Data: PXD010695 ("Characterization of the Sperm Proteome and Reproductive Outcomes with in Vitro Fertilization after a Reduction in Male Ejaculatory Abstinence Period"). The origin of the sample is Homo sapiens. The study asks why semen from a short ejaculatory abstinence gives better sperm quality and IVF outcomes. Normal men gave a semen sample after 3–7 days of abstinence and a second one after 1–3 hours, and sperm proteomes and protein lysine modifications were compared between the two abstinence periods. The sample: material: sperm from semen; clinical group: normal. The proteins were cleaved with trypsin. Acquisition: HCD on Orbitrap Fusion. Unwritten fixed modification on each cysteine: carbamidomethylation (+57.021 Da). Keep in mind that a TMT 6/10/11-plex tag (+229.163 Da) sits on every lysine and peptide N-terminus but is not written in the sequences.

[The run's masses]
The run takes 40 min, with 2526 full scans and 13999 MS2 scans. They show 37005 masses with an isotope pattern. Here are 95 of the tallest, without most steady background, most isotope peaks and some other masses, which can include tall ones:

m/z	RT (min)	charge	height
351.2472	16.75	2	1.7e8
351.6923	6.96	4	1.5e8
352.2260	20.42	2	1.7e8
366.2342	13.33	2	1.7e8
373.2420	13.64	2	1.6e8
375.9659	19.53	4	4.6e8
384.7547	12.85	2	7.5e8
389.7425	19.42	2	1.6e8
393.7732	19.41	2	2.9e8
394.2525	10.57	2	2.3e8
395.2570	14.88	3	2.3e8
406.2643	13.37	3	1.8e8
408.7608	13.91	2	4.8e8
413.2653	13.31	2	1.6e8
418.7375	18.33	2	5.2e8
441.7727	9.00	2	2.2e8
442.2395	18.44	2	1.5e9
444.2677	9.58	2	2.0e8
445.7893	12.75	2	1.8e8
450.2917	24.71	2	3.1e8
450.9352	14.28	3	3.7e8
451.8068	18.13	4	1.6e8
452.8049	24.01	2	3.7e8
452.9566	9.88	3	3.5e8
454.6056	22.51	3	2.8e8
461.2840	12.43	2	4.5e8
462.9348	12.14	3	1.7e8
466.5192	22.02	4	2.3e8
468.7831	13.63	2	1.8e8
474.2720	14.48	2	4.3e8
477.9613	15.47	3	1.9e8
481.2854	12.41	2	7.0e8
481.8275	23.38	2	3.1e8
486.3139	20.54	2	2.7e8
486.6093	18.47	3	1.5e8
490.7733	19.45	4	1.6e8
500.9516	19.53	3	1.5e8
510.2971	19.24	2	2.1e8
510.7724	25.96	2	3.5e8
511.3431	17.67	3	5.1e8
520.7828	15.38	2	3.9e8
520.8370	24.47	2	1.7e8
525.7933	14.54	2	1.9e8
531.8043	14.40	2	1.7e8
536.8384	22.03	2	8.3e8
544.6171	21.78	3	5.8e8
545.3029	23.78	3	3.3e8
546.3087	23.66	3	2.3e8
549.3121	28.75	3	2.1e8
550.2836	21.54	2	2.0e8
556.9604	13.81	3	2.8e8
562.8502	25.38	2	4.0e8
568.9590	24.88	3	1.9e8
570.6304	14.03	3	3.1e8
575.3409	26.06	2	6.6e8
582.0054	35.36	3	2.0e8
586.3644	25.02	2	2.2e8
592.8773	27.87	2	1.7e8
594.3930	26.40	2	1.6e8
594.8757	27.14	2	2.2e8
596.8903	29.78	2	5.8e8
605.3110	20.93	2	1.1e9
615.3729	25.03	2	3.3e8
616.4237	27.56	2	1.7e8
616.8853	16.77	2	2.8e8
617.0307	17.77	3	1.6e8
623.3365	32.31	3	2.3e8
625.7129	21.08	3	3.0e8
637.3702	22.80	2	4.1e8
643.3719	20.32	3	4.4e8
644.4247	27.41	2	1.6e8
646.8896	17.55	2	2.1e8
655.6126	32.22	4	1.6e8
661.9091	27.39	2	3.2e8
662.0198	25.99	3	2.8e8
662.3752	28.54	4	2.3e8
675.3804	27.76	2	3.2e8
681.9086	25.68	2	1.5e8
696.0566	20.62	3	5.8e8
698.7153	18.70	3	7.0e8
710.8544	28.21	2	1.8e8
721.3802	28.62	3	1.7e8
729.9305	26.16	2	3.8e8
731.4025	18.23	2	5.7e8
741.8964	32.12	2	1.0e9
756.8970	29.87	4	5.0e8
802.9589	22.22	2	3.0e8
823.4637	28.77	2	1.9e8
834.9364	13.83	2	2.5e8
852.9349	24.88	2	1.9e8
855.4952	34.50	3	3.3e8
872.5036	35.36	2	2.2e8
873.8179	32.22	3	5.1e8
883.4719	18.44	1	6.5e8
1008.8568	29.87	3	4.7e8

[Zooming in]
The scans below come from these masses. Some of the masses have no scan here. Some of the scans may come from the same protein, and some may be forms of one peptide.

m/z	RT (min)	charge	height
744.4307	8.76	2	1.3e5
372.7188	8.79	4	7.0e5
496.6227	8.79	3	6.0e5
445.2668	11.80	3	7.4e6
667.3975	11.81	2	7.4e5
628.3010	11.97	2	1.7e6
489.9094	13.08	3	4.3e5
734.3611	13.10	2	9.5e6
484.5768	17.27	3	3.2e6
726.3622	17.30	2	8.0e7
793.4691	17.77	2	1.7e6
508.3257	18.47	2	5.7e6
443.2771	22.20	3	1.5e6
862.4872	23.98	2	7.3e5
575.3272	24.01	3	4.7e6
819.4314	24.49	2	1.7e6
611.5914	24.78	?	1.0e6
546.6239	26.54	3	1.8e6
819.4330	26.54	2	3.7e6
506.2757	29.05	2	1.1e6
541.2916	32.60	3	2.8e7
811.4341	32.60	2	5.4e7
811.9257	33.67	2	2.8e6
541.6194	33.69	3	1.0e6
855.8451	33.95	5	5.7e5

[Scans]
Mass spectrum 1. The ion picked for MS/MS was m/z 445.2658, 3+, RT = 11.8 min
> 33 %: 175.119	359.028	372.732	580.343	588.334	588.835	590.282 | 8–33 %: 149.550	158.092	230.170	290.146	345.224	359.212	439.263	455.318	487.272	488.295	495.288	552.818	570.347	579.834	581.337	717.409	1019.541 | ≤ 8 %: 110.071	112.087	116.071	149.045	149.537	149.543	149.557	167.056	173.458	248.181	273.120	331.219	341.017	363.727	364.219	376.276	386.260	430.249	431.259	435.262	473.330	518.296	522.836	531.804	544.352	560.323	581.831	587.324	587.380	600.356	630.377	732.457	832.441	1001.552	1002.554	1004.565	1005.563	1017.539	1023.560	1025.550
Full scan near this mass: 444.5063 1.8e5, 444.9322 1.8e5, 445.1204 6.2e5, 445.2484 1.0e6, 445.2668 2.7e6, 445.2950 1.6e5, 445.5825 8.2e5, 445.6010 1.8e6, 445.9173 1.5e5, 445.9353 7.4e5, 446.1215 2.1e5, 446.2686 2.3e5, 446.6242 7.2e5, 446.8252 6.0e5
Assignments:
m/z 175.119: y1
m/z 290.146: y2
m/z 488.295: y7 2+
m/z 359.212: b1
m/z 430.249: b2
m/z 487.272: b3
m/z 600.356: b4
m/z 580.343: b7 2+
m/z 158.092: y1-NH3
m/z 273.120: y2-NH3
m/z 630.377: y3-NH3
m/z 717.409: y4-NH3
m/z 331.219: a1
m/z 439.263: prec-H2O 3+
m/z 560.323: internal SKD
m/z 112.087: imm. R-NH3
m/z 230.170: cleaved tag
Interpretation: EAGISKDR (99%)
From: Transaldolase (TALDO1, P37837)

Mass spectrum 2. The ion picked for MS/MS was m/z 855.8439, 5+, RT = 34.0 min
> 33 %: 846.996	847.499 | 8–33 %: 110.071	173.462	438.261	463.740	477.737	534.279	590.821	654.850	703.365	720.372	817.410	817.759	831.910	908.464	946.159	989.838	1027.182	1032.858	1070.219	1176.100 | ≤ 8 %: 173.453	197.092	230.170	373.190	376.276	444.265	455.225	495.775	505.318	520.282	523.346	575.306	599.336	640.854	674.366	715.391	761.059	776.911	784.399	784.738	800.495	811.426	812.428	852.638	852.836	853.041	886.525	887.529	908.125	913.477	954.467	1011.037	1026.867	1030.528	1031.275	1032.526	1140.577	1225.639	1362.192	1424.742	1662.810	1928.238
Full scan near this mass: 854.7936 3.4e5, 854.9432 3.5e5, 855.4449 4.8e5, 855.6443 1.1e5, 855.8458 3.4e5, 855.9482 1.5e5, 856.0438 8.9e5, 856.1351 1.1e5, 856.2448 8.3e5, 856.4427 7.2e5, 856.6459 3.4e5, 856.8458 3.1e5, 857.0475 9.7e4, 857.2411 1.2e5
Assignments:
m/z 376.276: y1
m/z 505.318: y2
m/z 438.261: y5 2+
m/z 495.775: y6 2+
m/z 1662.810: y13
m/z 831.910: y13 2+
m/z 1140.577: y16 2+
m/z 1176.100: y17 2+
m/z 784.399: y17 3+
m/z 1225.639: y18 2+
m/z 1362.192: y20 2+
m/z 908.464: y20 3+
m/z 946.159: y21 3+
m/z 989.838: y22 3+
m/z 1032.526: y23 3+
m/z 1070.219: y24 3+
m/z 444.265: b2
m/z 575.306: b3
m/z 703.365: b4
m/z 817.410: b5
m/z 954.467: b6
m/z 477.737: b6 2+
m/z 534.279: b7 2+
m/z 590.821: b8 2+
m/z 654.850: b9 2+
m/z 720.372: b10 2+
m/z 776.911: b11 2+
m/z 913.477: b13 2+
m/z 373.190: internal LQM
m/z 110.071: imm. H
m/z 230.170: cleaved tag
m/z 784.738: y17 3+ isotope
m/z 1032.858: y23 3+ isotope
Interpretation: DVMQNHLLQMLCLVAMEKPASTNSDDVRDEK (99%)
From: Glucose-6-phosphate 1-dehydrogenase (G6PD, P11413)

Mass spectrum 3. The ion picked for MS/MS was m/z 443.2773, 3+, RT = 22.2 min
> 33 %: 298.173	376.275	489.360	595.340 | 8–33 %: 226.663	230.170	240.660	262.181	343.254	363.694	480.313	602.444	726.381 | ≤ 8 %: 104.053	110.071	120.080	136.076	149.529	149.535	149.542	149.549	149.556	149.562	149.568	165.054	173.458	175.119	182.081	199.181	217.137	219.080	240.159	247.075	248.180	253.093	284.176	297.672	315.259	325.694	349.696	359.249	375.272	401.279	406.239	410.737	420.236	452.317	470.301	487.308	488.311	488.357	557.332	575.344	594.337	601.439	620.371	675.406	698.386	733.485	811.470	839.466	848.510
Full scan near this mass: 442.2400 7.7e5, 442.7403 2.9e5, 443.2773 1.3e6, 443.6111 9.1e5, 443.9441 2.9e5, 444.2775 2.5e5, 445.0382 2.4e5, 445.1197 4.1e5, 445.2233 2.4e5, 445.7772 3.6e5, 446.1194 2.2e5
Assignments:
m/z 376.275: y1
m/z 489.360: y2
m/z 602.444: y3
m/z 733.485: y4
m/z 848.510: y5
m/z 343.254: b1
m/z 480.313: b2
m/z 240.660: b2 2+
m/z 595.340: b3
m/z 298.173: b3 2+
m/z 726.381: b4
m/z 363.694: b4 2+
m/z 839.466: b5
m/z 420.236: b5 2+
m/z 359.249: y1-NH3
m/z 315.259: a1
m/z 452.317: a2
m/z 698.386: a4
m/z 811.470: a5
m/z 219.080: internal DM-CO
m/z 247.075: internal DM
m/z 253.093: internal HD
m/z 104.053: imm. M
m/z 110.071: imm. H
m/z 230.170: cleaved tag
Interpretation: LHDMILK (90%); or LHDMIIK (10%)
The I/L forms fit the peaks equally well.
From: ADP-ribosylation factor-like protein 4A (ARL4A, P40617) (or a close relative)

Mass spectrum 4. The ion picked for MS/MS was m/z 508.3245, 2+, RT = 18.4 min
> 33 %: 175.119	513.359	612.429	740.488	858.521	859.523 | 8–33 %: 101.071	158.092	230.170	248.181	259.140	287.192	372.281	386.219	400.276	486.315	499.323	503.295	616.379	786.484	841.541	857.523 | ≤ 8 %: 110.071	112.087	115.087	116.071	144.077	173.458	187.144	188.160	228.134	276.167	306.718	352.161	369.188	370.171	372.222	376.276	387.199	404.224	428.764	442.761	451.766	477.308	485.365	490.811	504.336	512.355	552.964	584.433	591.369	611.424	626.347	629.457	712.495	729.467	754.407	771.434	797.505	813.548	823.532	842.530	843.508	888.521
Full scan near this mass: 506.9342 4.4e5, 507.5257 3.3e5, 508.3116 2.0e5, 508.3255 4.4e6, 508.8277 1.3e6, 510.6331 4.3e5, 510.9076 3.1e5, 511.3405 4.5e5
Assignments:
m/z 175.119: y1
m/z 276.167: y2
m/z 404.224: y3
m/z 503.295: y4
m/z 616.379: y5
m/z 729.467: y6
m/z 287.192: b1
m/z 400.276: b2
m/z 513.359: b3
m/z 612.429: b4
m/z 740.488: b5
m/z 841.541: b6
m/z 158.092: y1-NH3
m/z 259.140: y2-NH3
m/z 386.219: y3-H2O
m/z 387.199: y3-NH3
m/z 823.532: b6-H2O
m/z 372.281: a2
m/z 485.365: a3
m/z 584.433: a4
m/z 712.495: a5
m/z 499.323: prec-H2O 2+
m/z 228.134: internal VQ
m/z 101.071: imm. Q
m/z 112.087: imm. R-NH3
m/z 230.170: cleaved tag
Interpretation: GILVQTR (90%)
From: Histone H1t (H1-6, P22492)

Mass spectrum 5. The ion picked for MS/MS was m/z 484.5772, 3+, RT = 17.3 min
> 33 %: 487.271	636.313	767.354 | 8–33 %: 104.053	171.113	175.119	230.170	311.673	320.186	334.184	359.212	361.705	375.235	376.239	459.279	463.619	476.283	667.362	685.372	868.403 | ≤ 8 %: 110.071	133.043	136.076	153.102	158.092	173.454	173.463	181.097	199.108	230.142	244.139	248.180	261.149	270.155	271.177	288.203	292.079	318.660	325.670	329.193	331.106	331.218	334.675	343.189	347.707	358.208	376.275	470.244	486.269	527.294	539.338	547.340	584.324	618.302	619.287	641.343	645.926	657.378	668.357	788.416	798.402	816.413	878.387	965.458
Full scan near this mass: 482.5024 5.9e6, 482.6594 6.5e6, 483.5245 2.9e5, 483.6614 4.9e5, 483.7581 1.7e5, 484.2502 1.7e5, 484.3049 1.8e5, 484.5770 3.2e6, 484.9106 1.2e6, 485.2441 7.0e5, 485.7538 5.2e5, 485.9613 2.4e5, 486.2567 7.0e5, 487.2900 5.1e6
Assignments:
m/z 175.119: y1
m/z 288.203: y2
m/z 375.235: y3
m/z 476.283: y4
m/z 636.313: y5
m/z 318.660: y5 2+
m/z 767.354: y6
m/z 868.403: y7
m/z 965.458: y8
m/z 359.212: b1
m/z 487.271: b2
m/z 584.324: b3
m/z 685.372: b4
m/z 816.413: b5
m/z 158.092: y1-NH3
m/z 271.177: y2-NH3
m/z 358.208: y3-NH3
m/z 618.302: y5-H2O
m/z 619.287: y5-NH3
m/z 470.244: b2-NH3
m/z 667.362: b4-H2O
m/z 798.402: b5-H2O
m/z 331.218: a1
m/z 459.279: a2
m/z 657.378: a4
m/z 788.416: a5
m/z 171.113: internal PT-CO
m/z 181.097: internal PT-H2O
m/z 199.108: internal PT
m/z 292.079: internal MC
m/z 104.053: imm. M
m/z 133.043: imm. C(cam)
m/z 230.170: cleaved tag
Interpretation: EQPTMCTSLR (99%)
From: Sperm microtubule inner protein 6 (SPMIP6, Q8NCR6)

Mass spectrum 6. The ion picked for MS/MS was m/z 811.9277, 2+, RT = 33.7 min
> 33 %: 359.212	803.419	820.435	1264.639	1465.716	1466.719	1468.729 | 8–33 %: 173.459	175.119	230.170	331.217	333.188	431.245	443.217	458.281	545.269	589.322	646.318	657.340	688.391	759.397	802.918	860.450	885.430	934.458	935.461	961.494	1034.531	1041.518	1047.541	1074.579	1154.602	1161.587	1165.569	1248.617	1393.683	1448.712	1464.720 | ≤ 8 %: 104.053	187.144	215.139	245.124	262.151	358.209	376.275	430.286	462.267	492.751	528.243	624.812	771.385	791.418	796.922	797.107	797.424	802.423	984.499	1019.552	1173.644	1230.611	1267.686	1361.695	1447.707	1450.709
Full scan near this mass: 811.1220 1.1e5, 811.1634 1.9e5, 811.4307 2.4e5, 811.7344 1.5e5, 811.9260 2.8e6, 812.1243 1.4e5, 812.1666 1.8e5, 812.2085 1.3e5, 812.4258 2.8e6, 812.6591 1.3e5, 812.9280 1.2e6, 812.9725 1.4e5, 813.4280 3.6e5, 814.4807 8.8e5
Assignments:
m/z 175.119: y1
m/z 262.151: y2
m/z 462.267: y4
m/z 820.435: y7
m/z 935.461: y8
m/z 1034.531: y9
m/z 1165.569: y10
m/z 1264.639: y11
m/z 359.212: b1
m/z 458.281: b2
m/z 589.322: b3
m/z 688.391: b4
m/z 803.419: b5
m/z 934.458: b6
m/z 1047.541: b7
m/z 1161.587: b8
m/z 1248.617: b9
m/z 1361.695: b10
m/z 245.124: y2-NH3
m/z 358.209: y3-NH3
m/z 802.423: y7-H2O
m/z 1230.611: b9-H2O
m/z 331.217: a1
m/z 430.286: a2
m/z 1019.552: a7
m/z 802.918: prec-H2O 2+
m/z 104.053: imm. M
m/z 230.170: cleaved tag
Interpretation: EVMVN(+0.98)MLNSLSR (99%)
From: Sperm microtubule inner protein 6 (SPMIP6, Q8NCR6)

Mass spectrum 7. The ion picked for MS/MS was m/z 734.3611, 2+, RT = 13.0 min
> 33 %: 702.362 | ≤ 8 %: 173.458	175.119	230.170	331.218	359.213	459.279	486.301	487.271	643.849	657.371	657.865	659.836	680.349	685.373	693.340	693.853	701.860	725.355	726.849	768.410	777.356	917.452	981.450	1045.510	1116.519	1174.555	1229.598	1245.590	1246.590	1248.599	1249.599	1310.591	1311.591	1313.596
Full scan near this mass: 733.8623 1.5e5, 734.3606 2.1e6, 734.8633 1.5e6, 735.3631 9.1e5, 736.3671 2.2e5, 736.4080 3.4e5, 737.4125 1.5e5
Against scan 5, this peptide measures about 16.00 Da heavier. Recurring here: scan 5's b1, b2, b4 and y1. Moved by the same mass: that scan's y8 to 981.450.
Assignments:
m/z 175.119: y1
m/z 981.450: y8
m/z 359.213: b1
m/z 487.271: b2
m/z 685.373: b4
m/z 917.452: y8-CH4SO
m/z 1045.510: y9-CH4SO
m/z 768.410: b5-CH4SO
m/z 1116.519: b8-CH4SO
m/z 1229.598: b9-CH4SO
m/z 331.218: a1
m/z 459.279: a2
m/z 702.362: prec-CH4SO 2+
m/z 725.355: prec-H2O 2+
m/z 230.170: cleaved tag
Interpretation: EQPTM(+15.99)CTSLR (90%)
From: Sperm microtubule inner protein 6 (SPMIP6, Q8NCR6)

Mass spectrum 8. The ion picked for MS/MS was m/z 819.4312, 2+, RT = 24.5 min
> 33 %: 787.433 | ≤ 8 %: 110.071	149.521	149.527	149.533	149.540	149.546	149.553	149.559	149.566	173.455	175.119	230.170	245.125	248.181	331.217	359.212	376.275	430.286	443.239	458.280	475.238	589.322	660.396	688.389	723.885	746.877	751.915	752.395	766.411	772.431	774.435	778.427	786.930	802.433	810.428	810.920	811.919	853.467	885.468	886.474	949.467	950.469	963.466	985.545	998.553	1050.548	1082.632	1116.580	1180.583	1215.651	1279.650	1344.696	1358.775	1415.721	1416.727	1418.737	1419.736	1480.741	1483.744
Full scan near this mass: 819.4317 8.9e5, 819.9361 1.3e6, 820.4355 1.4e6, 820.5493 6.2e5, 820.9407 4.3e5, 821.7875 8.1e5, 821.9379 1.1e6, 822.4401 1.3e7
Relative to scan 6, this peptide measures about 15.01 Da heavier. Recurring here: scan 6's b1, b2, b3, b4 and y1. Shifted by that mass: scan 6's b6 to 949.467, y8 to 950.469, y10 to 1180.583, y11 to 1279.650.
Assignments:
m/z 175.119: y1
m/z 950.469: y8
m/z 1180.583: y10
m/z 1279.650: y11
m/z 359.212: b1
m/z 458.280: b2
m/z 589.322: b3
m/z 688.389: b4
m/z 802.433: b5
m/z 949.467: b6
m/z 245.125: y2-NH3
m/z 772.431: y7-CH4SO
m/z 886.474: y8-CH4SO
m/z 985.545: y9-CH4SO
m/z 1116.580: y10-CH4SO
m/z 1215.651: y11-CH4SO
m/z 885.468: b6-CH4SO
m/z 998.553: b7-CH4SO
m/z 331.217: a1
m/z 430.286: a2
m/z 660.396: a4
m/z 774.435: a5
m/z 787.433: prec-CH4SO 2+
m/z 810.428: prec-H2O 2+
m/z 810.920: prec-NH3 2+
m/z 230.170: cleaved tag
Interpretation: EVMVNM(+15.99)LNSLSR (99%)
From: Sperm microtubule inner protein 6 (SPMIP6, Q8NCR6)

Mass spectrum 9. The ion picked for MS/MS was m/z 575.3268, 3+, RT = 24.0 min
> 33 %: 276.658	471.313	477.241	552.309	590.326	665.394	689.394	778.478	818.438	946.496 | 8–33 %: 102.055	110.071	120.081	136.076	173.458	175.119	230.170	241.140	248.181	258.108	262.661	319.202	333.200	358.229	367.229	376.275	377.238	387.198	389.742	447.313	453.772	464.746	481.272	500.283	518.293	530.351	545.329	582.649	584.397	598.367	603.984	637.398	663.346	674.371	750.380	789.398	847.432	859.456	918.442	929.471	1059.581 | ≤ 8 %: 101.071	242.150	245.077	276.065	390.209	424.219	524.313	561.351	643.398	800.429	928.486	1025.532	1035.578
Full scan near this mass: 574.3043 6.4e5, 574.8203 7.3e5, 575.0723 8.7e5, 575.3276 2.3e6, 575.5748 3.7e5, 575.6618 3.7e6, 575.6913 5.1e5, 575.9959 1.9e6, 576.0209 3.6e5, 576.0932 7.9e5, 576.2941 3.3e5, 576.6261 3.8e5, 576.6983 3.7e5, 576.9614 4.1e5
Assignments:
m/z 175.119: y1
m/z 390.209: y3
m/z 477.241: y4
m/z 590.326: y5
m/z 689.394: y6
m/z 818.438: y7
m/z 946.496: y8
m/z 1059.581: y9
m/z 367.229: b1
m/z 481.272: b2
m/z 241.140: b2 2+
m/z 552.309: b3
m/z 276.658: b3 2+
m/z 665.394: b4
m/z 333.200: b4 2+
m/z 778.478: b5
m/z 389.742: b5 2+
m/z 453.772: b6 2+
m/z 1035.578: b7
m/z 518.293: b7 2+
m/z 800.429: y7-H2O
m/z 928.486: y8-H2O
m/z 929.471: y8-NH3
m/z 464.746: y8-H2O 2+
m/z 524.313: a3
m/z 637.398: a4
m/z 242.150: internal IQ
m/z 258.108: internal QE
m/z 101.071: imm. Q
m/z 102.055: imm. E
m/z 110.071: imm. H
m/z 230.170: cleaved tag
Interpretation: HNALIQEVISQSR (99%)
From: Cullin-2 (CUL2, Q13617)

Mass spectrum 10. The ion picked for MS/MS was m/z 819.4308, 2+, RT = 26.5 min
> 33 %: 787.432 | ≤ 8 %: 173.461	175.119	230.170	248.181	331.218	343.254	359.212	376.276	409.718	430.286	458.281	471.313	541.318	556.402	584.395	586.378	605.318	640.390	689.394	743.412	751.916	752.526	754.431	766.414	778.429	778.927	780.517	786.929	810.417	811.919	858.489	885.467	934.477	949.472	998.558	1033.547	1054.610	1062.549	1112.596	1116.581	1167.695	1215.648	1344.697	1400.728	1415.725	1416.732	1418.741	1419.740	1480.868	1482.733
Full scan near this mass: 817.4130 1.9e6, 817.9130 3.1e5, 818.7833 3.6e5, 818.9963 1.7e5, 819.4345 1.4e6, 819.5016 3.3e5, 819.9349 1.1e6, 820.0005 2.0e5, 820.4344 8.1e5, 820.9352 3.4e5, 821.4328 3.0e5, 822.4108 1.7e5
Same precursor as scan 8, but 2 min later. A modification may sit on another residue here, which would move the fragments between the two sites. The peaks in common include scan 8's b1, b2, b6 and y1.
Assignments:
m/z 175.119: y1
m/z 689.394: y6
m/z 934.477: y8
m/z 1033.547: y9
m/z 359.212: b1
m/z 458.281: b2
m/z 605.318: b3
m/z 949.472: b6
m/z 1062.549: b7
m/z 1116.581: y10-CH4SO
m/z 1215.648: y11-CH4SO
m/z 541.318: b3-CH4SO
m/z 640.390: b4-CH4SO
m/z 754.431: b5-CH4SO
m/z 885.467: b6-CH4SO
m/z 998.558: b7-CH4SO
m/z 1112.596: b8-CH4SO
m/z 331.218: a1
m/z 430.286: a2
m/z 787.432: prec-CH4SO 2+
m/z 230.170: cleaved tag
Interpretation: EVM(+15.99)VNMLNSLSR (90%)
From: Sperm microtubule inner protein 6 (SPMIP6, Q8NCR6)

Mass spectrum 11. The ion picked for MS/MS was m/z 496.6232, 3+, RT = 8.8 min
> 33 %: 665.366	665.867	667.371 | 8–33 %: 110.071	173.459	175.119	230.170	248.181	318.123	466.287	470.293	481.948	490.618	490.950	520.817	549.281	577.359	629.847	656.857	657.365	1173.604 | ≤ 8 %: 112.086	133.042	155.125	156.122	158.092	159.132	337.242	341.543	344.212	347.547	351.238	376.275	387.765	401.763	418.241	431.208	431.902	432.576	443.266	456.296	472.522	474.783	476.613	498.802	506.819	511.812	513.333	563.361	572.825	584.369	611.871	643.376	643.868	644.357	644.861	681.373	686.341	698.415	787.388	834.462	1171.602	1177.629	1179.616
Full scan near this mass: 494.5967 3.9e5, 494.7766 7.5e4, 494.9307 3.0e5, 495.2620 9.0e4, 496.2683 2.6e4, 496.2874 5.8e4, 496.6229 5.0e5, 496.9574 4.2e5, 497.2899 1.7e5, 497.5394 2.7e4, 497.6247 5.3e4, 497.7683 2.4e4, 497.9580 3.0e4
Assignments:
m/z 175.119: y1
m/z 549.281: y4
m/z 686.341: y5
m/z 787.388: y6
m/z 572.825: y7 2+
m/z 344.212: b1
m/z 351.238: b2 2+
m/z 401.763: b3 2+
m/z 470.293: b4 2+
m/z 520.817: b5 2+
m/z 577.359: b6 2+
m/z 158.092: y1-NH3
m/z 318.123: y2-NH3
m/z 431.208: y3-NH3
m/z 511.812: b5-H2O 2+
m/z 490.618: prec-H2O 3+
m/z 490.950: prec-NH3 3+
m/z 110.071: imm. H
m/z 112.086: imm. R-NH3
m/z 133.042: imm. C(cam)
m/z 230.170: cleaved tag
Interpretation: NKTHTLCR (99%)
From: Large ribosomal subunit protein eL37 (RPL37, P61927)

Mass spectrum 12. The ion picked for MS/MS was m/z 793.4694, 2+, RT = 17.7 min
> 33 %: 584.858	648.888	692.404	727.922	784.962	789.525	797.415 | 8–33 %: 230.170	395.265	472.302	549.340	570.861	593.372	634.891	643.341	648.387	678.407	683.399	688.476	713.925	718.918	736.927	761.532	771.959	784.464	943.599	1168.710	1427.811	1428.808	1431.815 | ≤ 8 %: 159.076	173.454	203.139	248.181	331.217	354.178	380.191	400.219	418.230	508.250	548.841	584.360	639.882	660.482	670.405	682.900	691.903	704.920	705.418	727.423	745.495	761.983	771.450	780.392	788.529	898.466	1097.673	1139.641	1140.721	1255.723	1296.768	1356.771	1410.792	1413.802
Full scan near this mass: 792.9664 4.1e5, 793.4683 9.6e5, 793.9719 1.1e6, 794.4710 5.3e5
Assignments:
m/z 203.139: y2
m/z 418.230: y4
m/z 643.341: y7
m/z 797.415: y9
m/z 898.466: y10
m/z 1255.723: y11
m/z 331.217: b1
m/z 688.476: b2
m/z 789.525: b3
m/z 943.599: b5
m/z 1097.673: b7
m/z 549.340: b7 2+
m/z 1168.710: b8
m/z 584.858: b8 2+
m/z 1296.768: b9
m/z 648.888: b9 2+
m/z 692.404: b10 2+
m/z 727.922: b11 2+
m/z 400.219: y4-H2O
m/z 780.392: y9-NH3
m/z 639.882: b9-H2O 2+
m/z 683.399: b10-H2O 2+
m/z 718.918: b11-H2O 2+
m/z 660.482: a2
m/z 761.532: a3
m/z 1140.721: a8
m/z 784.464: prec-H2O 2+
m/z 784.962: prec-NH3 2+
m/z 159.076: internal SA
m/z 354.178: internal PGAQ
m/z 380.191: internal PGPGA
m/z 508.250: internal PGPGAQ
m/z 230.170: cleaved tag
Interpretation: TKTPGPGAQSAL (99%)
From: Small ribosomal subunit protein uS11 (RPS14, P62263)

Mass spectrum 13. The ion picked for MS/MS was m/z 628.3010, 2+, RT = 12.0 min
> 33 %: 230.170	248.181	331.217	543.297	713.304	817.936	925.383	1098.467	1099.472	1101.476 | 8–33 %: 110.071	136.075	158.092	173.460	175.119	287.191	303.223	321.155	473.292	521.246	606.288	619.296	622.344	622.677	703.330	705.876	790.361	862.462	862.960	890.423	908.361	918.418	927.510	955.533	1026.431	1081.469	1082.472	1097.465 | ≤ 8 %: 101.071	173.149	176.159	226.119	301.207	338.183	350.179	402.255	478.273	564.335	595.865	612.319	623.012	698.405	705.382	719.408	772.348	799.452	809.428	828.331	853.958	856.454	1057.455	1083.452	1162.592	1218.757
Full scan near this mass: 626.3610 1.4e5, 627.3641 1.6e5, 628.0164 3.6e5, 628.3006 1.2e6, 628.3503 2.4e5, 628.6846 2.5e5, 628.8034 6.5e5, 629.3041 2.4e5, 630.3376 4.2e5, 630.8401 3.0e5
Assignments:
m/z 175.119: y1
m/z 338.183: y2
m/z 713.304: y5
m/z 828.331: y6
m/z 925.383: y7
m/z 331.217: b1
m/z 543.297: b3
m/z 703.330: b4
m/z 790.361: b5
m/z 918.418: b6
m/z 158.092: y1-NH3
m/z 321.155: y2-NH3
m/z 908.361: y7-NH3
m/z 772.348: b5-H2O
m/z 303.223: a1
m/z 890.423: a6
m/z 619.296: prec-H2O 2+
m/z 101.071: imm. Q
m/z 136.075: imm. Y
m/z 230.170: cleaved tag
Interpretation: TPN(+0.98)CSQYR (99%)
From: Serine protease inhibitor Kazal-type 2 (SPINK2, P20155)

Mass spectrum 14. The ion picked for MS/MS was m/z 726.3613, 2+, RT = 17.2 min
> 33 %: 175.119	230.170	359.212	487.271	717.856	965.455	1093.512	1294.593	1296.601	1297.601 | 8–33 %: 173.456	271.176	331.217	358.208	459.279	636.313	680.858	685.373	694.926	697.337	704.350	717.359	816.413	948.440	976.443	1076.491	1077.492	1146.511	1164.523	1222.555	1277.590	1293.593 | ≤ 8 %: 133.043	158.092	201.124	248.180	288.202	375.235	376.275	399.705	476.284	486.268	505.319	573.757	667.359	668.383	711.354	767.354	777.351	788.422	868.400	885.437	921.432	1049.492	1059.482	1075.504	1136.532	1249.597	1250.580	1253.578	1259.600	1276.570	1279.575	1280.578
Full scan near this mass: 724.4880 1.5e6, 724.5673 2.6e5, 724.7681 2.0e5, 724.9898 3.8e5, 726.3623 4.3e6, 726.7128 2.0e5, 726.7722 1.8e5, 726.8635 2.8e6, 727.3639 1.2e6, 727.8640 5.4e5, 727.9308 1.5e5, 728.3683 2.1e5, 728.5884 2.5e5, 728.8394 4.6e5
Same neutral mass as scan 5, at another charge and at about the same time. Recurring here: scan 5's y1, y2, y3, y4, y5, y6, y7 and y8.
Assignments:
m/z 175.119: y1
m/z 288.202: y2
m/z 375.235: y3
m/z 476.284: y4
m/z 636.313: y5
m/z 767.354: y6
m/z 868.400: y7
m/z 965.455: y8
m/z 1093.512: y9
m/z 359.212: b1
m/z 487.271: b2
m/z 685.373: b4
m/z 816.413: b5
m/z 976.443: b6
m/z 1077.492: b7
m/z 1164.523: b8
m/z 158.092: y1-NH3
m/z 271.176: y2-NH3
m/z 358.208: y3-NH3
m/z 1075.504: y9-H2O
m/z 1076.491: y9-NH3
m/z 667.359: b4-H2O
m/z 1059.482: b7-H2O
m/z 1146.511: b8-H2O
m/z 1259.600: b9-H2O
m/z 331.217: a1
m/z 459.279: a2
m/z 788.422: a5
m/z 1049.492: a7
m/z 1136.532: a8
m/z 717.359: prec-H2O 2+
m/z 717.856: prec-NH3 2+
m/z 201.124: internal SL
m/z 133.043: imm. C(cam)
m/z 230.170: cleaved tag
Interpretation: EQPTMCTSLR (99%)
From: Sperm microtubule inner protein 6 (SPMIP6, Q8NCR6)

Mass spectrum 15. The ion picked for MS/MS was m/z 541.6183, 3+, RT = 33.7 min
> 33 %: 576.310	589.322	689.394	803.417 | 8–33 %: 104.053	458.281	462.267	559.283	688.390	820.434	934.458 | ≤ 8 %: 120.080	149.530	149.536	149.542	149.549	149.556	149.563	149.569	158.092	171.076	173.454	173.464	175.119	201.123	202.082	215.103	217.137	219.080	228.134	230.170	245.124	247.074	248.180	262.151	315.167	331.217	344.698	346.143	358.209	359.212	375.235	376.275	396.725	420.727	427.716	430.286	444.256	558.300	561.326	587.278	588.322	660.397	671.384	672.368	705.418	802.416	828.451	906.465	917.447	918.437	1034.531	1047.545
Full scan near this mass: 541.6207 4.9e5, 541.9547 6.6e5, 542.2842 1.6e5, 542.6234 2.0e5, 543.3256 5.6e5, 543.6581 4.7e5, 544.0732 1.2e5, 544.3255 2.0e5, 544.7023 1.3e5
Same neutral mass as scan 6, at another charge and at about the same time. Shared peaks include scan 6's b5, b6, b7, y1, y2, y4, y7 and y9.
Assignments:
m/z 175.119: y1
m/z 262.151: y2
m/z 375.235: y3
m/z 462.267: y4
m/z 576.310: y5
m/z 689.394: y6
m/z 820.434: y7
m/z 1034.531: y9
m/z 359.212: b1
m/z 458.281: b2
m/z 589.322: b3
m/z 688.390: b4
m/z 803.417: b5
m/z 934.458: b6
m/z 1047.545: b7
m/z 158.092: y1-NH3
m/z 245.124: y2-NH3
m/z 358.209: y3-NH3
m/z 444.256: y4-H2O
m/z 558.300: y5-H2O
m/z 559.283: y5-NH3
m/z 671.384: y6-H2O
m/z 672.368: y6-NH3
m/z 918.437: y8-NH3
m/z 331.217: a1
m/z 430.286: a2
m/z 561.326: a3
m/z 660.397: a4
m/z 906.465: a6
m/z 201.123: internal SL
m/z 202.082: internal NS
m/z 215.103: internal VN(+0.98)
m/z 219.080: internal N(+0.98)M-CO
m/z 228.134: internal LN
m/z 247.074: internal N(+0.98)M
m/z 315.167: internal LNS
m/z 346.143: internal MVN(+0.98)
m/z 104.053: imm. M
m/z 230.170: cleaved tag
Interpretation: EVMVN(+0.98)MLNSLSR (99%)
From: Sperm microtubule inner protein 6 (SPMIP6, Q8NCR6)

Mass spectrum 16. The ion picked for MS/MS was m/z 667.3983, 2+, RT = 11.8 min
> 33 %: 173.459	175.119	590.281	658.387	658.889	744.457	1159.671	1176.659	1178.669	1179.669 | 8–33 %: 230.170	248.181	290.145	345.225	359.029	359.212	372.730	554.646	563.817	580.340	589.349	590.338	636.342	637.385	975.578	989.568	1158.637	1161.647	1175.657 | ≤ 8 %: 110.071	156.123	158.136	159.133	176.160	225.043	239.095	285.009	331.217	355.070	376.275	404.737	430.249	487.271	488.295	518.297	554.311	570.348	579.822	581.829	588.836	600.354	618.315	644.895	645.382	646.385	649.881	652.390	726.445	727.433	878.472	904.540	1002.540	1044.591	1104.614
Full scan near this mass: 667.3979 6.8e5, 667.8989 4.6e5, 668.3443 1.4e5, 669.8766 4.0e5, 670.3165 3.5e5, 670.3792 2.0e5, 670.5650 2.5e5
The same neutral mass as scan 1, in a different charge state and at about the same time. Recurring here: that scan's b1, b2, b3, b4, b7 2+, y1, y2 and y7 2+.
Assignments:
m/z 175.119: y1
m/z 290.145: y2
m/z 904.540: y6
m/z 975.578: y7
m/z 488.295: y7 2+
m/z 359.212: b1
m/z 430.249: b2
m/z 487.271: b3
m/z 600.354: b4
m/z 1159.671: b7
m/z 580.340: b7 2+
m/z 331.217: a1
m/z 658.387: prec-H2O 2+
m/z 230.170: cleaved tag
Interpretation: EAGISKDR (98%)
From: Transaldolase (TALDO1, P37837)

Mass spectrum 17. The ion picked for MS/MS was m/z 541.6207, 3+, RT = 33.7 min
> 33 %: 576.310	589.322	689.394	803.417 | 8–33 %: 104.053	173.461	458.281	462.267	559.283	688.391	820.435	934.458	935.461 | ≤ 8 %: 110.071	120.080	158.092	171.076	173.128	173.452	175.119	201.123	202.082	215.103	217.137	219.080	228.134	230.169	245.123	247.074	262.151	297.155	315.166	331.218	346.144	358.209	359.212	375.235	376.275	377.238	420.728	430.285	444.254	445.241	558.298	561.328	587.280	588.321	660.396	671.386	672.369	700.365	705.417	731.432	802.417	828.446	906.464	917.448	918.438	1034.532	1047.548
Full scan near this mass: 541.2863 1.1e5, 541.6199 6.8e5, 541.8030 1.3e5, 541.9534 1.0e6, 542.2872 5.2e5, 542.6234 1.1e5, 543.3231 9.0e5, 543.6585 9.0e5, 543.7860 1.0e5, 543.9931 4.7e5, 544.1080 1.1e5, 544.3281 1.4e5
Same neutral mass as scan 6, in a different charge state and at about the same time. The peaks in common include scan 6's b6, b7, y1, y2, y4, y7, y8 and y9.
Assignments:
m/z 175.119: y1
m/z 262.151: y2
m/z 375.235: y3
m/z 462.267: y4
m/z 576.310: y5
m/z 689.394: y6
m/z 820.435: y7
m/z 935.461: y8
m/z 1034.532: y9
m/z 359.212: b1
m/z 458.281: b2
m/z 589.322: b3
m/z 688.391: b4
m/z 803.417: b5
m/z 934.458: b6
m/z 1047.548: b7
m/z 158.092: y1-NH3
m/z 245.123: y2-NH3
m/z 358.209: y3-NH3
m/z 444.254: y4-H2O
m/z 445.241: y4-NH3
m/z 558.298: y5-H2O
m/z 559.283: y5-NH3
m/z 671.386: y6-H2O
m/z 672.369: y6-NH3
m/z 802.417: y7-H2O
m/z 918.438: y8-NH3
m/z 331.218: a1
m/z 430.285: a2
m/z 561.328: a3
m/z 660.396: a4
m/z 906.464: a6
m/z 173.128: internal SL-CO
m/z 201.123: internal SL
m/z 202.082: internal NS
m/z 215.103: internal VN(+0.98)
m/z 219.080: internal N(+0.98)M-CO
m/z 228.134: internal LN
m/z 247.074: internal N(+0.98)M
m/z 297.155: internal LNS-H2O
m/z 315.166: internal LNS
m/z 346.144: internal MVN(+0.98)
m/z 104.053: imm. M
m/z 230.169: cleaved tag
Interpretation: EVMVN(+0.98)MLNSLSR (99%)
From: Sperm microtubule inner protein 6 (SPMIP6, Q8NCR6)

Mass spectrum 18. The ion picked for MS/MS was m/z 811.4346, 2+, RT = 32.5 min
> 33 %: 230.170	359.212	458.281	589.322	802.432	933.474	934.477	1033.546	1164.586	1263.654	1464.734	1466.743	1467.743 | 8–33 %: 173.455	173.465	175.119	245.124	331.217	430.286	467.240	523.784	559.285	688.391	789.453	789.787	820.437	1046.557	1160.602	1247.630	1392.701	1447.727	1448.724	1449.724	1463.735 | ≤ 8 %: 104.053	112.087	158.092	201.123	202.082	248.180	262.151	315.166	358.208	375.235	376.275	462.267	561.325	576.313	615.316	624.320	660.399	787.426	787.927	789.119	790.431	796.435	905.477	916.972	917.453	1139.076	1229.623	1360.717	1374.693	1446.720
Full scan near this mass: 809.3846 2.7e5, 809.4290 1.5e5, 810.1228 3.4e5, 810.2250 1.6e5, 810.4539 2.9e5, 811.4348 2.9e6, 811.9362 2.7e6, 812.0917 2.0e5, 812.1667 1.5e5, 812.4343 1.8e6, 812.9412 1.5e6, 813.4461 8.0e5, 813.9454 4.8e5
Compared with scan 15, this peptide measures about 0.98 Da lighter. Shared peaks include scan 15's b3, b4, y1, y2, y3, y4, y5 and y7. Moved by the same mass: scan 15's b5 to 802.432, b6 to 933.474, b7 to 1046.557, y9 to 1033.546.
Assignments:
m/z 175.119: y1
m/z 262.151: y2
m/z 375.235: y3
m/z 462.267: y4
m/z 576.313: y5
m/z 820.437: y7
m/z 934.477: y8
m/z 1033.546: y9
m/z 1164.586: y10
m/z 1263.654: y11
m/z 359.212: b1
m/z 458.281: b2
m/z 589.322: b3
m/z 688.391: b4
m/z 802.432: b5
m/z 933.474: b6
m/z 1046.557: b7
m/z 1160.602: b8
m/z 1247.630: b9
m/z 1360.717: b10
m/z 158.092: y1-NH3
m/z 245.124: y2-NH3
m/z 358.208: y3-NH3
m/z 559.285: y5-NH3
m/z 917.453: y8-NH3
m/z 1229.623: b9-H2O
m/z 331.217: a1
m/z 430.286: a2
m/z 561.325: a3
m/z 660.399: a4
m/z 905.477: a6
m/z 201.123: internal SL
m/z 202.082: internal NS
m/z 315.166: internal LNS
m/z 104.053: imm. M
m/z 112.087: imm. R-NH3
m/z 230.170: cleaved tag
Interpretation: EVMVNMLNSLSR (99%)
From: Sperm microtubule inner protein 6 (SPMIP6, Q8NCR6)

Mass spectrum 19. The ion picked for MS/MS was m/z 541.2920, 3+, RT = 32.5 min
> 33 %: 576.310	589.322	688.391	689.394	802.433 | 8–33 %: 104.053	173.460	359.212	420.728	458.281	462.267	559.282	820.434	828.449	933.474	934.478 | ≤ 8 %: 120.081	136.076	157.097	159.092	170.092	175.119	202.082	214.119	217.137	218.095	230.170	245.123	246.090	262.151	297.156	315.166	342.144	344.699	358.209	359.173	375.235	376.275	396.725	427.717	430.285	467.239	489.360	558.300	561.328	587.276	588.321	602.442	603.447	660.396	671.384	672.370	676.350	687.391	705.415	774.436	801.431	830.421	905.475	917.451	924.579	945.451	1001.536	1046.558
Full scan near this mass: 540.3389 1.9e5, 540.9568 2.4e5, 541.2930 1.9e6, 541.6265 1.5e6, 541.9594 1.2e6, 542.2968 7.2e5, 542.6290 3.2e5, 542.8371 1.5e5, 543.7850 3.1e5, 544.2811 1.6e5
Same neutral mass as scan 18, in a different charge state and at about the same time. Shared peaks include that scan's b7, y1, y2, y3, y4, y5, y7 and y8.
Assignments:
m/z 175.119: y1
m/z 262.151: y2
m/z 375.235: y3
m/z 462.267: y4
m/z 576.310: y5
m/z 689.394: y6
m/z 820.434: y7
m/z 934.478: y8
m/z 359.212: b1
m/z 458.281: b2
m/z 589.322: b3
m/z 688.391: b4
m/z 802.433: b5
m/z 933.474: b6
m/z 1046.558: b7
m/z 245.123: y2-NH3
m/z 358.209: y3-NH3
m/z 558.300: y5-H2O
m/z 559.282: y5-NH3
m/z 671.384: y6-H2O
m/z 672.370: y6-NH3
m/z 917.451: y8-NH3
m/z 430.285: a2
m/z 561.328: a3
m/z 660.396: a4
m/z 774.436: a5
m/z 905.475: a6
m/z 202.082: internal NS
m/z 214.119: internal VN
m/z 218.095: internal NM-CO
m/z 246.090: internal NM
m/z 297.156: internal LNS-H2O
m/z 315.166: internal LNS
m/z 359.173: internal NML
m/z 104.053: imm. M
m/z 230.170: cleaved tag
Interpretation: EVMVNMLNSLSR (99%)
From: Sperm microtubule inner protein 6 (SPMIP6, Q8NCR6)

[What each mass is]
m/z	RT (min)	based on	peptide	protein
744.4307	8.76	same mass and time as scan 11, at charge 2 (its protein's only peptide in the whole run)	NKTHTLCR	RPL37 (rests on one peptide)
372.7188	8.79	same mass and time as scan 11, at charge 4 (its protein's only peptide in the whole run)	NKTHTLCR	RPL37 (rests on one peptide)
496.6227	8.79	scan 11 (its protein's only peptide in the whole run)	NKTHTLCR	RPL37 (rests on one peptide)
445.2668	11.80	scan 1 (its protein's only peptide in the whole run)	EAGISKDR	TALDO1 (rests on one peptide)
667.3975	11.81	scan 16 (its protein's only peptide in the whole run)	EAGISKDR	TALDO1 (rests on one peptide)
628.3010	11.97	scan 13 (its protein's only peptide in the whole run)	TPN(+0.98)CSQYR	SPINK2 (rests on one peptide)
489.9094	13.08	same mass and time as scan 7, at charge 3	EQPTM(+15.99)CTSLR	SPMIP6
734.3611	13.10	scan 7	EQPTM(+15.99)CTSLR	SPMIP6
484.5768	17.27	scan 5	EQPTMCTSLR	SPMIP6
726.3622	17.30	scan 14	EQPTMCTSLR	SPMIP6
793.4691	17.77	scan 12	TKTPGPGAQSAL	RPS14
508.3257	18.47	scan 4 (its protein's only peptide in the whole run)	GILVQTR	H1-6 (rests on one peptide)
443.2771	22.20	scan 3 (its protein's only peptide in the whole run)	LHDMILK	ARL4A (or a close relative) (rests on one peptide)
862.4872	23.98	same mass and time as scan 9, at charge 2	HNALIQEVISQSR	CUL2
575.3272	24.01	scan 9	HNALIQEVISQSR	CUL2
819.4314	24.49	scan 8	EVMVNM(+15.99)LNSLSR	SPMIP6
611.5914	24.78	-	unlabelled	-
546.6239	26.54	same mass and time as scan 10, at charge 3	EVM(+15.99)VNMLNSLSR	SPMIP6
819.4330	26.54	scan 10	EVM(+15.99)VNMLNSLSR	SPMIP6
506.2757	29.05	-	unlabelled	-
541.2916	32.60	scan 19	EVMVNMLNSLSR	SPMIP6
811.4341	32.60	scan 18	EVMVNMLNSLSR	SPMIP6
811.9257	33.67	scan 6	EVMVN(+0.98)MLNSLSR	SPMIP6
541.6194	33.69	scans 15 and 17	EVMVN(+0.98)MLNSLSR	SPMIP6
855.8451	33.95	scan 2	DVMQNHLLQMLCLVAMEKPASTNSDDVRDEK	G6PD

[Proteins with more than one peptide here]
- Scans 5, 6, 7, 8, 10, 14, 15, 17, 18 and 19: 2 peptides of Sperm microtubule inner protein 6 (SPMIP6, Q8NCR6). These scans cover residues 160-171 and 231-240 of its 262 residues.